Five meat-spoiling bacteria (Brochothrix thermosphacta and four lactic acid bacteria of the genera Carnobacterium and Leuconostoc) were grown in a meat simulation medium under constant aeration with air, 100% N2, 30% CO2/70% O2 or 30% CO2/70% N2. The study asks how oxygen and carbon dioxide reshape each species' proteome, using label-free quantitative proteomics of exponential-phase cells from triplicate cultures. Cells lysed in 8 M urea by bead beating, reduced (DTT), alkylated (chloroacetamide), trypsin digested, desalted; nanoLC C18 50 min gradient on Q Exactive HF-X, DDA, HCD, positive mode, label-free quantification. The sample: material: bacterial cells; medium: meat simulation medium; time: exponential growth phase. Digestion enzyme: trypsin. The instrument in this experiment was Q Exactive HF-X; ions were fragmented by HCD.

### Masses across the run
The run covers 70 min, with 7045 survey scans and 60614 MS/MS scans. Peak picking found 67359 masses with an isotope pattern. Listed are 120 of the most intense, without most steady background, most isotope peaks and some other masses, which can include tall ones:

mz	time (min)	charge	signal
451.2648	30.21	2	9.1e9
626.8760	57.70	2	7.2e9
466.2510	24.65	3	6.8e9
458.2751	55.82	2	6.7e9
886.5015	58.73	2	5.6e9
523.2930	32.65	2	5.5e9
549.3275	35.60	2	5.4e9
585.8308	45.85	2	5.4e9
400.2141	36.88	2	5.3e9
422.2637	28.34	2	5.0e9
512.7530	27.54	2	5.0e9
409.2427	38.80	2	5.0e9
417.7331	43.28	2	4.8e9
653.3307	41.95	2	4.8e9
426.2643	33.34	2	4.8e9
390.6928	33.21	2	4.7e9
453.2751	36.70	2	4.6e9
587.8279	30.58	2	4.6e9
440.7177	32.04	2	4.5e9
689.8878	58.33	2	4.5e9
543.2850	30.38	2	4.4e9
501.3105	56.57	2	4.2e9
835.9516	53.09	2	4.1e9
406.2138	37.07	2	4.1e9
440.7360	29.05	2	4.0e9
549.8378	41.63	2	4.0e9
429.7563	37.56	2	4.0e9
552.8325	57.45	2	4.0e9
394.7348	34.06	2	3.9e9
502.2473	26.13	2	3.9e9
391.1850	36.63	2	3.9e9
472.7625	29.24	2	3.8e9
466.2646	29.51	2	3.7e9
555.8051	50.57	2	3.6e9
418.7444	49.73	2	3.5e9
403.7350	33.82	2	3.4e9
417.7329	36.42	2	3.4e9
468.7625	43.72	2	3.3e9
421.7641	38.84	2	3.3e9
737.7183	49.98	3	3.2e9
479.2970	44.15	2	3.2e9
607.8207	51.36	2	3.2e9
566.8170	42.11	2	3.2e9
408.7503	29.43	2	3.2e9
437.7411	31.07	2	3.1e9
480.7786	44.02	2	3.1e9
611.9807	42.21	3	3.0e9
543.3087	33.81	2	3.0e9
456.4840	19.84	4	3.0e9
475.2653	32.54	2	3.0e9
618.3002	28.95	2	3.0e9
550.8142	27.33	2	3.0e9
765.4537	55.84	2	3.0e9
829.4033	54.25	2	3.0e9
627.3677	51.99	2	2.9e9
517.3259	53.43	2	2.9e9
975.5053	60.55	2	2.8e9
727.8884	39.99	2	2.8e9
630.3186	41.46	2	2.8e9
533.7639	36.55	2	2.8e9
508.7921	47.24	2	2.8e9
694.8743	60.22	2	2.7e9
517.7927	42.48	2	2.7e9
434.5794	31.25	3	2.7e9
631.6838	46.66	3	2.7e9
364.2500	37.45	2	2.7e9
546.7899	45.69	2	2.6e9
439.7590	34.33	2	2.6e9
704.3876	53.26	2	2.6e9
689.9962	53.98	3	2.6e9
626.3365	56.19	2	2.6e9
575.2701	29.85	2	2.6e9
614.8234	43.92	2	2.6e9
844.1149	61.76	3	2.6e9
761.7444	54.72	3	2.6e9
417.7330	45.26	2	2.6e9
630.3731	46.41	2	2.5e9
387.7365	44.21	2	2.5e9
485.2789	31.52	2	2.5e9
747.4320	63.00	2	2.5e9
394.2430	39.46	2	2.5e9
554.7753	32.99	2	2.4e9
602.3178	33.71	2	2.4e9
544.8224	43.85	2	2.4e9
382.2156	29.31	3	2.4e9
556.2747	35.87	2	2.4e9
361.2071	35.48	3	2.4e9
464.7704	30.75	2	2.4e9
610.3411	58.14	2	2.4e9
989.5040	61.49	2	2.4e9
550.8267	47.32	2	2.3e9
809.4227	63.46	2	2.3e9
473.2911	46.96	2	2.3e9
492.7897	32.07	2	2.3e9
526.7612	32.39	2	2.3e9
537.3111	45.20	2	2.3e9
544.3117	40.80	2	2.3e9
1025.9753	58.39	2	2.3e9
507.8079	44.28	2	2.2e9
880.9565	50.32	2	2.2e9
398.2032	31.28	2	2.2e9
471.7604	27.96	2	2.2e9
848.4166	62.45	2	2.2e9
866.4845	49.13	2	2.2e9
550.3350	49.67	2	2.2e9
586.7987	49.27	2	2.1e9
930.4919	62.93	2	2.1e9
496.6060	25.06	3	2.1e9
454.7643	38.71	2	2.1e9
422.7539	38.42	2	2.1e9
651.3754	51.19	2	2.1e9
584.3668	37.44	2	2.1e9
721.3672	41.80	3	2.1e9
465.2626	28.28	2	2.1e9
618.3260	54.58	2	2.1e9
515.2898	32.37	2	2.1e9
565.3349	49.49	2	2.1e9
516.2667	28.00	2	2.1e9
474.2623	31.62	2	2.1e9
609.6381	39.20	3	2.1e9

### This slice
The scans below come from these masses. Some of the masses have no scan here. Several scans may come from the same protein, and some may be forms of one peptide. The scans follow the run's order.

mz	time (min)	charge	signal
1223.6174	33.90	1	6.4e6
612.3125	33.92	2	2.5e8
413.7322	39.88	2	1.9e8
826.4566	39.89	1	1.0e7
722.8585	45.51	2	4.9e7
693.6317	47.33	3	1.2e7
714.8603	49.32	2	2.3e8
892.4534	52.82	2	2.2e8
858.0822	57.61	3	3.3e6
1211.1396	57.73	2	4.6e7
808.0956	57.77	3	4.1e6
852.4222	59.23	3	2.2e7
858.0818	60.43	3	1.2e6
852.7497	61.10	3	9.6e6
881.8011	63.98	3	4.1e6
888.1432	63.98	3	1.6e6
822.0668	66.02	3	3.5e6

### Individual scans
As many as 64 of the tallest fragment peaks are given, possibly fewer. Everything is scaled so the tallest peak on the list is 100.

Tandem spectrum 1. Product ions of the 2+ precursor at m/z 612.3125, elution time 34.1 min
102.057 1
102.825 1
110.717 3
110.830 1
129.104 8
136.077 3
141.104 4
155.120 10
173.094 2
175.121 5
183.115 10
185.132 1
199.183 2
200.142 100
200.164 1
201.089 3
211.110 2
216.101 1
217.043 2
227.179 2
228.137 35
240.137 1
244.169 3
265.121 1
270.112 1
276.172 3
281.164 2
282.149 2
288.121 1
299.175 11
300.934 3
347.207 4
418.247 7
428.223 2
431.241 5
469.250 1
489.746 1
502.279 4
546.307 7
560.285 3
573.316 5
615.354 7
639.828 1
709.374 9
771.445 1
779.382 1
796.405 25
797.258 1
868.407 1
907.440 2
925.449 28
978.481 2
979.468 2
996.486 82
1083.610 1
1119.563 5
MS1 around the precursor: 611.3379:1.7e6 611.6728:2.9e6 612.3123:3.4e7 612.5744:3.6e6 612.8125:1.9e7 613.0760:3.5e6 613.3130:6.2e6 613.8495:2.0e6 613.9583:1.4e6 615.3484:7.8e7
Suggested sequence: NIAESYQAATR
Confidence: 99%
From: 6-phosphogluconate dehydrogenase, decarboxylating (gndA, A0A9Q3SYH7)
Marked peaks: 102.057 = imm(E), 136.077 = imm(Y), 173.094 = internal-AT, 175.121 = y1, 185.132 = internal-IA, 200.142 = a2, 201.089 = internal-AE, 211.110 = b2-NH3, 228.137 = b2, 270.112 = internal-AES-H2O, 276.172 = y2, 281.164 = b3-H2O, 282.149 = b3-NH3, 288.121 = internal-AES, 299.175 = b3, 347.207 = y3, 418.247 = y4, 428.223 = b4, 489.746 = y9-H2O²⁺, 546.307 = y5, 709.374 = y6, 779.382 = y7-NH3, 796.405 = y7, 907.440 = y8-H2O, 925.449 = y8, 978.481 = y9-H2O, 979.468 = y9-NH3, 996.486 = y9

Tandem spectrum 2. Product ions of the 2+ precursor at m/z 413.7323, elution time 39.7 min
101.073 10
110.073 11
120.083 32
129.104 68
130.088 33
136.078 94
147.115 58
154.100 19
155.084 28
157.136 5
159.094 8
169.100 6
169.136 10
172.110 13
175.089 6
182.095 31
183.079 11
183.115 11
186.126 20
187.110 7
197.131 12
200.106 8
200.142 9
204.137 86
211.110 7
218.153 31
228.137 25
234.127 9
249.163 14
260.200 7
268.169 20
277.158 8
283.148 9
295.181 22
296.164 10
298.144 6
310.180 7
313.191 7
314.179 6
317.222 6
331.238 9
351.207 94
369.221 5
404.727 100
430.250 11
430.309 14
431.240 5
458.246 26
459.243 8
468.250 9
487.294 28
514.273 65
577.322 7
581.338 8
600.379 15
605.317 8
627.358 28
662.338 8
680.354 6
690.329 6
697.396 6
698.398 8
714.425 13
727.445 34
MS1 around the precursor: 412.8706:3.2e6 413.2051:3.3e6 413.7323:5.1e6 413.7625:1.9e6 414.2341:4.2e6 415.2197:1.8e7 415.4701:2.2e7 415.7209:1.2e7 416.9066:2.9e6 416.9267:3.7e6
Suggested sequence: QALYFGK
Confidence: 99%
From: 6-phosphogluconate dehydrogenase, decarboxylating (gndA, A0A9Q3SYH7)
Marked peaks: 101.073 = a1, 120.083 = imm(F), 129.104 = y1-H2O, 130.088 = y1-NH3, 136.078 = imm(Y), 147.115 = y1, 172.110 = a2, 182.095 = b2-H2O, 183.079 = b2-NH3, 186.126 = y2-H2O, 187.110 = y2-NH3, 200.106 = b2, 204.137 = y2, 249.163 = internal-LY-CO, 277.158 = internal-LY, 295.181 = b3-H2O, 296.164 = b3-NH3, 313.191 = b3, 314.179 = y5²⁺, 351.207 = y3, 404.727 = precursor-H2O²⁺, 458.246 = b4-H2O, 514.273 = y4, 605.317 = b5-H2O, 627.358 = y5, 662.338 = b6-H2O, 680.354 = b6, 698.398 = y6

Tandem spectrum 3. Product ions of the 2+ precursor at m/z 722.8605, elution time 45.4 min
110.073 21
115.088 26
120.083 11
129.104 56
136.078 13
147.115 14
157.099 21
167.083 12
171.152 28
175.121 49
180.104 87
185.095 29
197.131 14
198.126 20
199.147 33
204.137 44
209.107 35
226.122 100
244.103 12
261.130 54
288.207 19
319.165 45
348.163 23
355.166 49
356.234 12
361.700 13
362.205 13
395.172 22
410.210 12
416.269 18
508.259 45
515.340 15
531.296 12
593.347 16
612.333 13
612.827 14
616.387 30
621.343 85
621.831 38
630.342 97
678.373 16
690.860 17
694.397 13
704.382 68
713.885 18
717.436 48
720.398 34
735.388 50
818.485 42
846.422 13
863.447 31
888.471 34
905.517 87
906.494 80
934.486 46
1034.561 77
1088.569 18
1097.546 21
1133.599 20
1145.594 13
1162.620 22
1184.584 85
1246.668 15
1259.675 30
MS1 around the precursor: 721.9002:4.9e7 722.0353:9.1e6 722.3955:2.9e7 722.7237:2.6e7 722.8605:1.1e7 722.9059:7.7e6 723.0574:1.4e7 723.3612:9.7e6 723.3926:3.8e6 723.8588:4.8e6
Suggested sequence: IM(+15.99)SYAQGFDQLR
Confidence: 99%
From: 6-phosphogluconate dehydrogenase, decarboxylating (gndA, A0A9Q3SYH7)
Marked peaks: 120.083 = imm(F), 136.078 = imm(Y), 175.121 = y1, 197.131 = b2-CH4SO, 261.130 = b2, 288.207 = y2, 348.163 = b3, 416.269 = y3, 531.296 = y4, 690.860 = precursor-CH4SO²⁺, 735.388 = y6, 846.422 = y7-NH3, 863.447 = y7, 934.486 = y8, 1097.546 = y9, 1184.584 = y10

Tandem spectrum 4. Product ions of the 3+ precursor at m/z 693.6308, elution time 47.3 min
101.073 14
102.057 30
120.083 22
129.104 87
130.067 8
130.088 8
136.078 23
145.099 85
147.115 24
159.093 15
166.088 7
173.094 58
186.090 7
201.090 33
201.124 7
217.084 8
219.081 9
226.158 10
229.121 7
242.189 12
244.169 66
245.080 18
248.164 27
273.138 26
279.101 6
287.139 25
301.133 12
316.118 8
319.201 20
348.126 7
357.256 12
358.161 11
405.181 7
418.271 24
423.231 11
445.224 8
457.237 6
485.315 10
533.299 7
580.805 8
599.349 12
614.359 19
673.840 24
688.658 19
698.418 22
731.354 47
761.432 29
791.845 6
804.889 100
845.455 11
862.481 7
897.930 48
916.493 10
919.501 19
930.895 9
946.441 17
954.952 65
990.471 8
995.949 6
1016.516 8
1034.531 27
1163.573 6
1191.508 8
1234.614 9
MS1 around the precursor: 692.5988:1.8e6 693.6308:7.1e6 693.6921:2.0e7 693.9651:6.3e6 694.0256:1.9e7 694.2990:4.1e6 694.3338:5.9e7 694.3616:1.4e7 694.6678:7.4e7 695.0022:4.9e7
Suggested sequence: TDKPSGEM(+15.99)YHFSWYDEA
Confidence: 90%
From: 6-phosphogluconate dehydrogenase, decarboxylating (gndA, A0A9Q3SYH7)
Marked peaks: 102.057 = imm(E), 120.083 = imm(F), 136.078 = imm(Y), 159.093 = imm(W), 173.094 = b3²⁺, 201.090 = y2-H2O, 217.084 = b2, 316.118 = y3-H2O, 791.845 = b13²⁺, 930.895 = b15²⁺
Probable co-eluting peptide: TANWFDADRDENLDVATK, 3+, precursor 694.33. Ions: 147.115 = y1, 248.164 = y2, 287.139 = b3, 319.201 = y3, 418.271 = y4, 533.299 = y5

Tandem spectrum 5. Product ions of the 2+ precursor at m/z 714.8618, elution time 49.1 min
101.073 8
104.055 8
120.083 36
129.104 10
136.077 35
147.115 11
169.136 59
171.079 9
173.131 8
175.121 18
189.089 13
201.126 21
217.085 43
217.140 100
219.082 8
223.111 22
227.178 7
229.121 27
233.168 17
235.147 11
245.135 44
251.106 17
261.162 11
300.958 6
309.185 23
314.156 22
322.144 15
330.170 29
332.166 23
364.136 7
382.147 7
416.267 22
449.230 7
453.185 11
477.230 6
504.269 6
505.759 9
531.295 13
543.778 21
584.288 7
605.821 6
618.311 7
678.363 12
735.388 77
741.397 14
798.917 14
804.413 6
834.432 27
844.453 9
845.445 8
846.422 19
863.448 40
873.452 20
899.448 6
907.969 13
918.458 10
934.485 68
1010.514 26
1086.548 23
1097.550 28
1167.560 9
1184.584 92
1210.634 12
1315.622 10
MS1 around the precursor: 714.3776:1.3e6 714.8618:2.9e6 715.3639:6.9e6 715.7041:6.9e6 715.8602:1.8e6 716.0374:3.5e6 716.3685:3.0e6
Against scan 3, the neutral mass is about 16.00 Da lighter. The peaks in common include that scan's y1, y3, y4, y6, y7, y8, y9 and y10. Shifted by that mass: that scan's b2 to 245.135, b3 to 332.166.
Suggested sequence: IMSYAQGFDQLR
Confidence: 99%
From: 6-phosphogluconate dehydrogenase, decarboxylating (gndA, A0A9Q3SYH7)
Marked peaks: 101.073 = imm(Q), 104.055 = imm(M), 120.083 = imm(F), 136.077 = imm(Y), 175.121 = y1, 217.140 = a2, 219.082 = internal-MS, 223.111 = internal-SY-CO, 245.135 = b2, 251.106 = internal-SY, 314.156 = b3-H2O, 322.144 = internal-SYA, 332.166 = b3, 364.136 = internal-MSY-H2O, 382.147 = internal-MSY, 416.267 = y3, 453.185 = internal-MSYA, 531.295 = y4, 584.288 = y10-NH3²⁺, 678.363 = y5, 735.388 = y6, 846.422 = y7-NH3, 863.448 = y7, 934.485 = y8, 1097.550 = y9, 1167.560 = y10-NH3, 1184.584 = y10, 1315.622 = y11

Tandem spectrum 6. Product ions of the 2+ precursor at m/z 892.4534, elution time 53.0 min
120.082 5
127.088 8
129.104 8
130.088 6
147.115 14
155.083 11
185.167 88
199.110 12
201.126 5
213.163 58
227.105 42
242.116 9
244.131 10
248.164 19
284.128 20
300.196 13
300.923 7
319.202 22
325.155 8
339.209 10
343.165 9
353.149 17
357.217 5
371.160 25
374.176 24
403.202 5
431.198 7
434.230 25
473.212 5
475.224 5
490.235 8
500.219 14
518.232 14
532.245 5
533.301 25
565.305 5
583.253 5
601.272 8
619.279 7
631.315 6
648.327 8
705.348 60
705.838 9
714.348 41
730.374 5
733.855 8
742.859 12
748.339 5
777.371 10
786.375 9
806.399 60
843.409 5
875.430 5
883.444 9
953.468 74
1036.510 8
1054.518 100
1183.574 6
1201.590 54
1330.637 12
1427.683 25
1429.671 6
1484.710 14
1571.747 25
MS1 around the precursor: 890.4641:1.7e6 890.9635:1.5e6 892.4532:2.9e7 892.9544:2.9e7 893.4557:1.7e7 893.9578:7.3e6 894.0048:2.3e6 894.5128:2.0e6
Suggested sequence: VLSGPEFTFTGDVDATK
Confidence: 99%
From: 6-phosphogluconate dehydrogenase, decarboxylating (gndA, A0A9Q3SYH7)
Marked peaks: 120.082 = imm(F), 127.088 = internal-GP-CO, 129.104 = y1-H2O, 130.088 = y1-NH3, 147.115 = y1, 155.083 = internal-GP, 185.167 = a2, 199.110 = internal-PE-CO, 201.126 = internal-LS, 213.163 = b2, 227.105 = internal-PE, 242.116 = internal-SGP, 248.164 = y2, 284.128 = internal-GPE, 300.196 = b3, 319.202 = y3, 339.209 = b4-H2O, 357.217 = b4, 371.160 = internal-SGPE, 374.176 = internal-PEF, 431.198 = internal-GPEF, 434.230 = y4, 475.224 = internal-PEFT, 533.301 = y5, 565.305 = b6-H2O, 648.327 = y6, 705.348 = y7, 705.838 = y13-NH3²⁺, 714.348 = y13²⁺, 733.855 = y14-H2O²⁺, 742.859 = y14²⁺, 777.371 = y15-H2O²⁺, 786.375 = y15²⁺, 806.399 = y8, 883.444 = precursor-H2O²⁺, 953.468 = y9, 1036.510 = y10-H2O, 1054.518 = y10, 1183.574 = y11-H2O, 1201.590 = y11, 1330.637 = y12, 1427.683 = y13, 1484.710 = y14, 1571.747 = y15

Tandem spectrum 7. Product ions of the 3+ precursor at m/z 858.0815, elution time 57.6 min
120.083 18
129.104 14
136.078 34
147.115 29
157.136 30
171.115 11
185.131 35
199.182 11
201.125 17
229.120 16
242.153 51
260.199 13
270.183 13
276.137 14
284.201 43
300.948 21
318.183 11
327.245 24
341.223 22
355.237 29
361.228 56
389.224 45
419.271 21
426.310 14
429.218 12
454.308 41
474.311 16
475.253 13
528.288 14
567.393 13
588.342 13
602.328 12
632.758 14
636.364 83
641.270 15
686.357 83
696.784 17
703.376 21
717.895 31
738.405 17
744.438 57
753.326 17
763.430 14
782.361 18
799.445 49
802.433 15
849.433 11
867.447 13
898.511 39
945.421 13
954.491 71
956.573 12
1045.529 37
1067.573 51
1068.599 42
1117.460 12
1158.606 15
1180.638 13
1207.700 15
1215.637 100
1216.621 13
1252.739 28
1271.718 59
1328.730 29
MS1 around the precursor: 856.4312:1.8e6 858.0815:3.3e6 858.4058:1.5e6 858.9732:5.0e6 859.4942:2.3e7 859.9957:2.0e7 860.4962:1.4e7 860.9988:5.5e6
Suggested sequence: MVHN(+0.98)GIEYGDM(+15.99)QLISESYDILK
Confidence: 90%
From: 6-phosphogluconate dehydrogenase, decarboxylating (gndA, A0A9Q3SYH7)
Marked peaks: 129.104 = y1-H2O, 136.078 = imm(Y), 147.115 = y1, 260.199 = y2, 632.758 = b11²⁺, 696.784 = b12²⁺, 738.405 = y6, 753.326 = b13²⁺, 782.361 = b7, 849.433 = y7-H2O, 867.447 = y7, 945.421 = b8, 954.491 = y8, 1045.529 = y18²⁺, 1067.573 = y9, 1117.460 = b10, 1180.638 = y10

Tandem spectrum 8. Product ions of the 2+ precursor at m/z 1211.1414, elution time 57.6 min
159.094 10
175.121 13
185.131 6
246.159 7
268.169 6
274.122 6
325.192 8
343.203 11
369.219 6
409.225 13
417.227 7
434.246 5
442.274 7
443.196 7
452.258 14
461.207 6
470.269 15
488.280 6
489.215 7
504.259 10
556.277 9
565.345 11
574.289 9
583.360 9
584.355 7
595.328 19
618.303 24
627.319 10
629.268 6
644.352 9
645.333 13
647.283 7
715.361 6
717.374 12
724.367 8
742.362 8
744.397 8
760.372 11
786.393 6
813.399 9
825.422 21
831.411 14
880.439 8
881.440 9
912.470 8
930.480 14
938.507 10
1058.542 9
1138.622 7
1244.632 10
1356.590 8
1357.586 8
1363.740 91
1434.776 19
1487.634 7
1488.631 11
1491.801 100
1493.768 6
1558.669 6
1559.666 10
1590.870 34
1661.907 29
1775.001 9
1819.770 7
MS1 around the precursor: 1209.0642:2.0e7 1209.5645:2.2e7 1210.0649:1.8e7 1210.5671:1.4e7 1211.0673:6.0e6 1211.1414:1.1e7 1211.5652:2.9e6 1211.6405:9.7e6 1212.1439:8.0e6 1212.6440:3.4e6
Suggested sequence: WSSQSALAVGAPQSLITESVYAR
Confidence: 98%
From: 6-phosphogluconate dehydrogenase, decarboxylating (gndA, A0A9Q3SYH7)
Marked peaks: 159.094 = imm(W), 175.121 = y1, 185.131 = internal-AL, 246.159 = y2, 274.122 = b2, 325.192 = internal-VGAP, 343.203 = internal-SALA, 409.225 = y3, 442.274 = internal-QSLI, 489.215 = b4, 595.328 = y5, 647.283 = b6, 724.367 = y6, 742.362 = b7-H2O, 760.372 = b7, 813.399 = b8-H2O, 825.422 = y7, 831.411 = b8, 912.470 = b9-H2O, 930.480 = b9, 938.507 = y8, 1058.542 = b11, 1138.622 = y10, 1363.740 = y12, 1434.776 = y13, 1491.801 = y14, 1590.870 = y15, 1661.907 = y16, 1775.001 = y17

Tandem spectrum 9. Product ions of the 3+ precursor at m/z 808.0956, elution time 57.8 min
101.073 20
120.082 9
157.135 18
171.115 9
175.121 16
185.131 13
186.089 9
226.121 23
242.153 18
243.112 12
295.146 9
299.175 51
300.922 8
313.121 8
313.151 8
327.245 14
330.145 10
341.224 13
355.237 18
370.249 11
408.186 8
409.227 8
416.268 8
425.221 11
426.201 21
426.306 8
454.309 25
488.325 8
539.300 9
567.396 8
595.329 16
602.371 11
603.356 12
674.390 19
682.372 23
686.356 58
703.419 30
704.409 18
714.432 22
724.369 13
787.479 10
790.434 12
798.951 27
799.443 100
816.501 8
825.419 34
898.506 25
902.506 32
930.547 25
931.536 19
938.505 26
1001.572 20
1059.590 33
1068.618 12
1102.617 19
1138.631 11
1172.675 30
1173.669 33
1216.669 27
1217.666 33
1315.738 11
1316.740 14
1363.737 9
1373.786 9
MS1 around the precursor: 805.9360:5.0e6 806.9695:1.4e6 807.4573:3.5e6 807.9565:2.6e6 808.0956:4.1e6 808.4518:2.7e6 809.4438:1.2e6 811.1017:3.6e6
Suggested sequence: WSSQSALAVGAPQSLITESVYAR isolated at M+1
Confidence: 90%
From: 6-phosphogluconate dehydrogenase, decarboxylating (gndA, A0A9Q3SYH7)
Marked peaks: 101.073 = imm(Q), 175.121 = y1, 409.227 = y3, 595.329 = y5, 682.372 = y12²⁺, 724.369 = y6, 825.419 = y7, 938.505 = y8, 1138.631 = y10, 1363.737 = y12

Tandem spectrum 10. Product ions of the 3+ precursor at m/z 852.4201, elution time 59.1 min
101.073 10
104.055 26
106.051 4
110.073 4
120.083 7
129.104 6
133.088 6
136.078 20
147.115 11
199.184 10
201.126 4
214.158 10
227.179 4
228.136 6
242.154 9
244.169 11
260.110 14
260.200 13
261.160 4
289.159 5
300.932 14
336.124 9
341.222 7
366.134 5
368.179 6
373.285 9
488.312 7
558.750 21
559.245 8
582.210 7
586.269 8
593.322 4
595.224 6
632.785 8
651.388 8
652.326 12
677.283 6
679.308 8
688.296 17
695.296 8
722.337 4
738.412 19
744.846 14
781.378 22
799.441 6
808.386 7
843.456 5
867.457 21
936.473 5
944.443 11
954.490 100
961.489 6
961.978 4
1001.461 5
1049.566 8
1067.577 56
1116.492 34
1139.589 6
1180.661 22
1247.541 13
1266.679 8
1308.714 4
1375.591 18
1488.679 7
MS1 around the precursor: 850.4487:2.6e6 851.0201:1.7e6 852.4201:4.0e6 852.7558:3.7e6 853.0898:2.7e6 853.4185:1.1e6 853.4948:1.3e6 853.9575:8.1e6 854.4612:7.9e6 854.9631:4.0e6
Against scan 7, this peptide measures about 16.98 Da lighter. Shared peaks include that scan's y1, y2, y6, y7, y8, y9 and y10. Shifted by that mass, divided by the ion's charge: scan 7's b12²⁺ to 688.296, b13²⁺ to 744.846.
Suggested sequence: MVHNGIEYGDMQLISESYDILK
Confidence: 99%
From: 6-phosphogluconate dehydrogenase, decarboxylating (gndA, A0A9Q3SYH7)
Marked peaks: 101.073 = imm(Q), 104.055 = imm(M), 110.073 = imm(H), 129.104 = y1-H2O, 136.078 = imm(Y), 147.115 = y1, 199.184 = internal-LI-CO, 201.126 = internal-IS, 214.158 = internal-QL-CO, 227.179 = internal-LI, 242.154 = internal-QL, 260.110 = internal-MQ, 260.200 = y2, 336.124 = internal-YGD, 366.134 = internal-SYD, 368.179 = b3, 373.285 = y3, 488.312 = y4, 558.750 = b10²⁺, 652.326 = b6, 688.296 = b12²⁺, 738.412 = y6, 744.846 = b13²⁺, 781.378 = b7, 867.457 = y7, 936.473 = y8-H2O, 944.443 = b8, 954.490 = y8, 1001.461 = b9, 1049.566 = y9-H2O, 1067.577 = y9, 1116.492 = b10, 1180.661 = y10, 1247.541 = b11, 1308.714 = y11, 1375.591 = b12, 1488.679 = b13

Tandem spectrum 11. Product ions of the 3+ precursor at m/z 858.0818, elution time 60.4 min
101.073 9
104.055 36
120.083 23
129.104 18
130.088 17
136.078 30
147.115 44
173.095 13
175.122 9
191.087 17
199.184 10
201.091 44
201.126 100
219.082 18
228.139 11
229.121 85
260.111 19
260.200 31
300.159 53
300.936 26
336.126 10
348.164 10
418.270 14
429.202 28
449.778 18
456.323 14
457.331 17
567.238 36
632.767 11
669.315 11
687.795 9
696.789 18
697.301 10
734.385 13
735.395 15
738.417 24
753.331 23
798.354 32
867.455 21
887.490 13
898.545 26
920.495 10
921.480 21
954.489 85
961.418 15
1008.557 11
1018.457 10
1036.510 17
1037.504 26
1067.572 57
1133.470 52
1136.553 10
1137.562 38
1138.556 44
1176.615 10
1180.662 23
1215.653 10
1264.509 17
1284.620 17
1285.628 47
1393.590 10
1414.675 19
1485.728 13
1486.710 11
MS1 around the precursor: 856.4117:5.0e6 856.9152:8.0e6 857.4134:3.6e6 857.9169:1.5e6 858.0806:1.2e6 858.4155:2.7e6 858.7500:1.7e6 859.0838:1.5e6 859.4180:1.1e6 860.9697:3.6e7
The same precursor as scan 7, but 3 min later. A modification may sit on another residue here, which would move the fragments between the two sites. The peaks in common include scan 7's b13²⁺, y1, y2, y6, y7, y8, y9 and y10.
Suggested sequence: M(+15.99)VHN(+0.98)GIEYGDMQLISESYDILK
Confidence: 85%
Alternative assignments: MVH(+15.99)N(+0.98)GIEYGDMQLISESYDILK, 5%
Same sequence; the site is what is uncertain.
From: 6-phosphogluconate dehydrogenase, decarboxylating (gndA, A0A9Q3SYH7)
Marked peaks for the leading candidate: 101.073 = imm(Q), 104.055 = imm(M), 129.104 = y1-H2O, 130.088 = y1-NH3, 136.078 = imm(Y), 147.115 = y1, 260.200 = y2, 300.159 = internal-GIE, 567.238 = b10²⁺, 669.315 = b6, 696.789 = b12²⁺, 738.417 = y6, 753.331 = b13²⁺, 798.354 = b7, 867.455 = y7, 954.489 = y8, 961.418 = b8, 1067.572 = y9, 1133.470 = b10, 1180.662 = y10, 1264.509 = b11

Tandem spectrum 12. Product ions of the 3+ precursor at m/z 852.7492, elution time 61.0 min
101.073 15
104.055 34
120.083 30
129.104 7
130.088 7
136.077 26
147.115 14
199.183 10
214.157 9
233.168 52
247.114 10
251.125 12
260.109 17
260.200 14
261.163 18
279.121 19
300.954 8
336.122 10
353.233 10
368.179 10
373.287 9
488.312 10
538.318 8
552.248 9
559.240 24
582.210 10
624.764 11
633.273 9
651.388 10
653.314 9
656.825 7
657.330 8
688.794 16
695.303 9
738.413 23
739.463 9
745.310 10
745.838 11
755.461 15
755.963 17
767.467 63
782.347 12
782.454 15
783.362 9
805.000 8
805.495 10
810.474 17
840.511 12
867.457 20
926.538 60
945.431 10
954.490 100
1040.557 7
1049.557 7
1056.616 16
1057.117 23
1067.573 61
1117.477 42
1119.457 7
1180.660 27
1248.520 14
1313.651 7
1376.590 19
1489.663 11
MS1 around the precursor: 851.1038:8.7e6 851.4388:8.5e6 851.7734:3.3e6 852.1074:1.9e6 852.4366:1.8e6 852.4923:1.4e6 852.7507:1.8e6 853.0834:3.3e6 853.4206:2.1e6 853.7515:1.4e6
Against scan 10, the neutral mass is about 0.99 Da heavier. The peaks in common include that scan's y2, y3, y4, y6, y7, y8, y9 and y10. Moved by the same mass, divided by the ion's charge: scan 10's b6 to 653.314, b8 to 945.431, b10 to 1117.477, b10²⁺ to 559.240, b11 to 1248.520.
Suggested sequence: MVHN(+0.98)GIEYGDMQLISESYDILK
Confidence: 95%
From: 6-phosphogluconate dehydrogenase, decarboxylating (gndA, A0A9Q3SYH7)
Marked peaks: 101.073 = imm(Q), 104.055 = imm(M), 129.104 = y1-H2O, 130.088 = y1-NH3, 136.077 = imm(Y), 147.115 = y1, 260.109 = internal-MQ, 260.200 = y2, 336.122 = internal-YGD, 368.179 = b3, 373.287 = y3, 488.312 = y4, 559.240 = b10²⁺, 624.764 = b11²⁺, 651.388 = y5, 653.314 = b6, 688.794 = b12²⁺, 738.413 = y6, 867.457 = y7, 945.431 = b8, 954.490 = y8, 1049.557 = y9-H2O, 1067.573 = y9, 1117.477 = b10, 1180.660 = y10, 1248.520 = b11, 1376.590 = b12, 1489.663 = b13

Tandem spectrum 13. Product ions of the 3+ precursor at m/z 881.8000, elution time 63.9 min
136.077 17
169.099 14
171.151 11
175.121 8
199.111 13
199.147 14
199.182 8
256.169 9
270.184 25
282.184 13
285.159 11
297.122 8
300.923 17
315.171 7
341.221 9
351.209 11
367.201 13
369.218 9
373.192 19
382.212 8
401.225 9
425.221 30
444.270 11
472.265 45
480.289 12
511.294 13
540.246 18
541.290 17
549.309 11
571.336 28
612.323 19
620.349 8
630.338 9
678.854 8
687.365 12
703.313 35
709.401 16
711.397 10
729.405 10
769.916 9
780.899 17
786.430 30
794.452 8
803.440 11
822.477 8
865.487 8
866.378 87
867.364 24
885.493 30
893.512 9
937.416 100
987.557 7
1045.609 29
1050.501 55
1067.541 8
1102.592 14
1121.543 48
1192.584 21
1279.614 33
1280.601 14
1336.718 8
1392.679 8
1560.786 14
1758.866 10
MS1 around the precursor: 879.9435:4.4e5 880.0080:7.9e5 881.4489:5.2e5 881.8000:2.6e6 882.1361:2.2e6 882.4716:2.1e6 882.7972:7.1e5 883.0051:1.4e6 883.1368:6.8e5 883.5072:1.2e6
Suggested sequence: VVAMAVSAGVPTPALSAAIAYYDSYR
Confidence: 99%
From: 6-phosphogluconate dehydrogenase, decarboxylating (gndA, A0A9Q3SYH7)
Marked peaks: 136.077 = imm(Y), 169.099 = internal-PA, 171.151 = a2, 175.121 = y1, 199.111 = internal-PT, 199.147 = b2, 256.169 = internal-AAI, 270.184 = b3, 282.184 = internal-PAL, 315.171 = internal-VSAG, 367.201 = internal-PTPA, 369.218 = internal-PALS, 373.192 = internal-VAMA, 401.225 = b4, 425.221 = y3, 444.270 = a5, 472.265 = b5, 480.289 = internal-PTPAL, 511.294 = internal-PALSAA, 540.246 = y4, 571.336 = b6, 703.313 = y5, 711.397 = b8-H2O, 729.405 = b8, 780.899 = y14²⁺, 786.430 = b9, 866.378 = y6, 885.493 = b10, 937.416 = y7, 1050.501 = y8, 1121.543 = y9, 1192.584 = y10, 1279.614 = y11, 1392.679 = y12, 1560.786 = y14, 1758.866 = y16

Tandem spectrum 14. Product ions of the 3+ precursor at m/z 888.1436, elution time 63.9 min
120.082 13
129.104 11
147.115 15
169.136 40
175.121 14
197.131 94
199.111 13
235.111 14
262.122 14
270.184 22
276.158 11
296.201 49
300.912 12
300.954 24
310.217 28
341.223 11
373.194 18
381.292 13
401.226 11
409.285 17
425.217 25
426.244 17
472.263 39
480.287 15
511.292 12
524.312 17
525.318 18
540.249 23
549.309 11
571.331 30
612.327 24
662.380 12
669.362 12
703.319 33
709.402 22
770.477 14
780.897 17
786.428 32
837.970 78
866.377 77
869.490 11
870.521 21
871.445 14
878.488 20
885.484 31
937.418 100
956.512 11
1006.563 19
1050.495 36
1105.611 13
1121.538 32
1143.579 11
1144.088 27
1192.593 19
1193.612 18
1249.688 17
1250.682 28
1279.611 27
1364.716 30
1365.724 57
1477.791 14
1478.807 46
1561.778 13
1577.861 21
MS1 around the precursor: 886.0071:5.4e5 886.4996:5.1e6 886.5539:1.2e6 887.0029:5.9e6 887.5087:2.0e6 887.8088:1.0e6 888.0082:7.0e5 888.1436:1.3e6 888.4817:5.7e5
Suggested sequence: VVAMAVSAGVP(+15.99)TPALSAAIAYYDSYR isolated at M+3
Confidence: 85%
From: 6-phosphogluconate dehydrogenase, decarboxylating (gndA, A0A9Q3SYH7)
Marked peaks: 175.121 = y1, 270.184 = b3, 373.194 = internal-VAMA, 401.226 = b4, 425.217 = y3, 472.263 = b5, 511.292 = internal-PALSAA, 540.249 = y4, 571.331 = b6, 703.319 = y5, 780.897 = y14²⁺, 786.428 = b9, 866.377 = y6, 937.418 = y7, 1050.495 = y8, 1121.538 = y9, 1249.688 = b14-H2O, 1250.682 = b14-H2O+i, 1279.611 = y11

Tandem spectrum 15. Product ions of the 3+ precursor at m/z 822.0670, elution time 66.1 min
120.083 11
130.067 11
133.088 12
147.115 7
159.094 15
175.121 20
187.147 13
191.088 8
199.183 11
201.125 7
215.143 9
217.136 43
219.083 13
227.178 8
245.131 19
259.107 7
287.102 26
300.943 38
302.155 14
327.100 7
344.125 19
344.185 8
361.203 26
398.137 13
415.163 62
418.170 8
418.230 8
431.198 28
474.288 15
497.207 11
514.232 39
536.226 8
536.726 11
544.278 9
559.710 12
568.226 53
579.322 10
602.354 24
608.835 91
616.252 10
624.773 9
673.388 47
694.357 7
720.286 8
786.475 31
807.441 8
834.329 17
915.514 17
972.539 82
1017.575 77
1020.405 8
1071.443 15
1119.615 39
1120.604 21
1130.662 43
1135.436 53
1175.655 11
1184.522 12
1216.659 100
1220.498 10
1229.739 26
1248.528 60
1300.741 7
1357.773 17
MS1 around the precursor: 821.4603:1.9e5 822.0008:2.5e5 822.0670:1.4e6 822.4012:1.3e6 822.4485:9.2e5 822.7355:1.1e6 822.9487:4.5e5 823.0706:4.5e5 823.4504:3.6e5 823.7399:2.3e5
Suggested sequence: M(+15.99)ASNHYNWDLPFGELAQLWR
Confidence: 99%
From: 6-phosphogluconate dehydrogenase, decarboxylating (gndA, A0A9Q3SYH7)
Marked peaks: 120.083 = imm(F), 159.094 = imm(W), 175.121 = y1, 191.088 = a2, 217.136 = internal-PF-CO, 219.083 = b2, 245.131 = internal-PF, 302.155 = internal-PFG, 361.203 = y2, 431.198 = internal-PFGE, 474.288 = y3, 559.710 = b9-NH3²⁺, 568.226 = b9²⁺, 602.354 = y4, 608.835 = y10²⁺, 616.252 = b10-NH3²⁺, 624.773 = b10²⁺, 673.388 = y5, 720.286 = b6, 786.475 = y6, 834.329 = b7, 915.514 = y7, 972.539 = y8, 1020.405 = b8, 1071.443 = b9-CH4SO, 1119.615 = y9, 1135.436 = b9, 1184.522 = b10-CH4SO, 1216.659 = y10, 1248.528 = b10

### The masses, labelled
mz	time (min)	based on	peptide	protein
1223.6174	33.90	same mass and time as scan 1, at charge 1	NIAESYQAATR	gndA
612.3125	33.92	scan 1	NIAESYQAATR	gndA
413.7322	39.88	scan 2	QALYFGK	gndA
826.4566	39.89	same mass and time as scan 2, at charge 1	QALYFGK	gndA
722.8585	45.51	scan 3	IM(+15.99)SYAQGFDQLR	gndA
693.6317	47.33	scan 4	TDKPSGEM(+15.99)YHFSWYDEA	gndA
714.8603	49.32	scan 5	IMSYAQGFDQLR	gndA
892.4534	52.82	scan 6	VLSGPEFTFTGDVDATK	gndA
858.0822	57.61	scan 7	MVHN(+0.98)GIEYGDM(+15.99)QLISESYDILK	gndA
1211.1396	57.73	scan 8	WSSQSALAVGAPQSLITESVYAR	gndA
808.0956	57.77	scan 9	WSSQSALAVGAPQSLITESVYAR isolated at M+1	gndA
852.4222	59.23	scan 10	MVHNGIEYGDMQLISESYDILK	gndA
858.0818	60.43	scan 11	M(+15.99)VHN(+0.98)GIEYGDMQLISESYDILK (site uncertain)	gndA
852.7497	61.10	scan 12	MVHN(+0.98)GIEYGDMQLISESYDILK	gndA
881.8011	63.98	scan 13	VVAMAVSAGVPTPALSAAIAYYDSYR	gndA
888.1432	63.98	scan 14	VVAMAVSAGVP(+15.99)TPALSAAIAYYDSYR isolated at M+3	gndA
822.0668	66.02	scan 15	M(+15.99)ASNHYNWDLPFGELAQLWR	gndA

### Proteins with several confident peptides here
- Scans 1, 2, 3, 4, 5, 6, 7, 8, 9, 10, 11, 12, 13, 14 and 15: 9 peptides of 6-phosphogluconate dehydrogenase, decarboxylating (gndA, A0A9Q3SYH7). These scans cover residues 185-206, 268-290, 305-321, 326-364, 398-408, 410-435 and 459-475 of its 475 residues.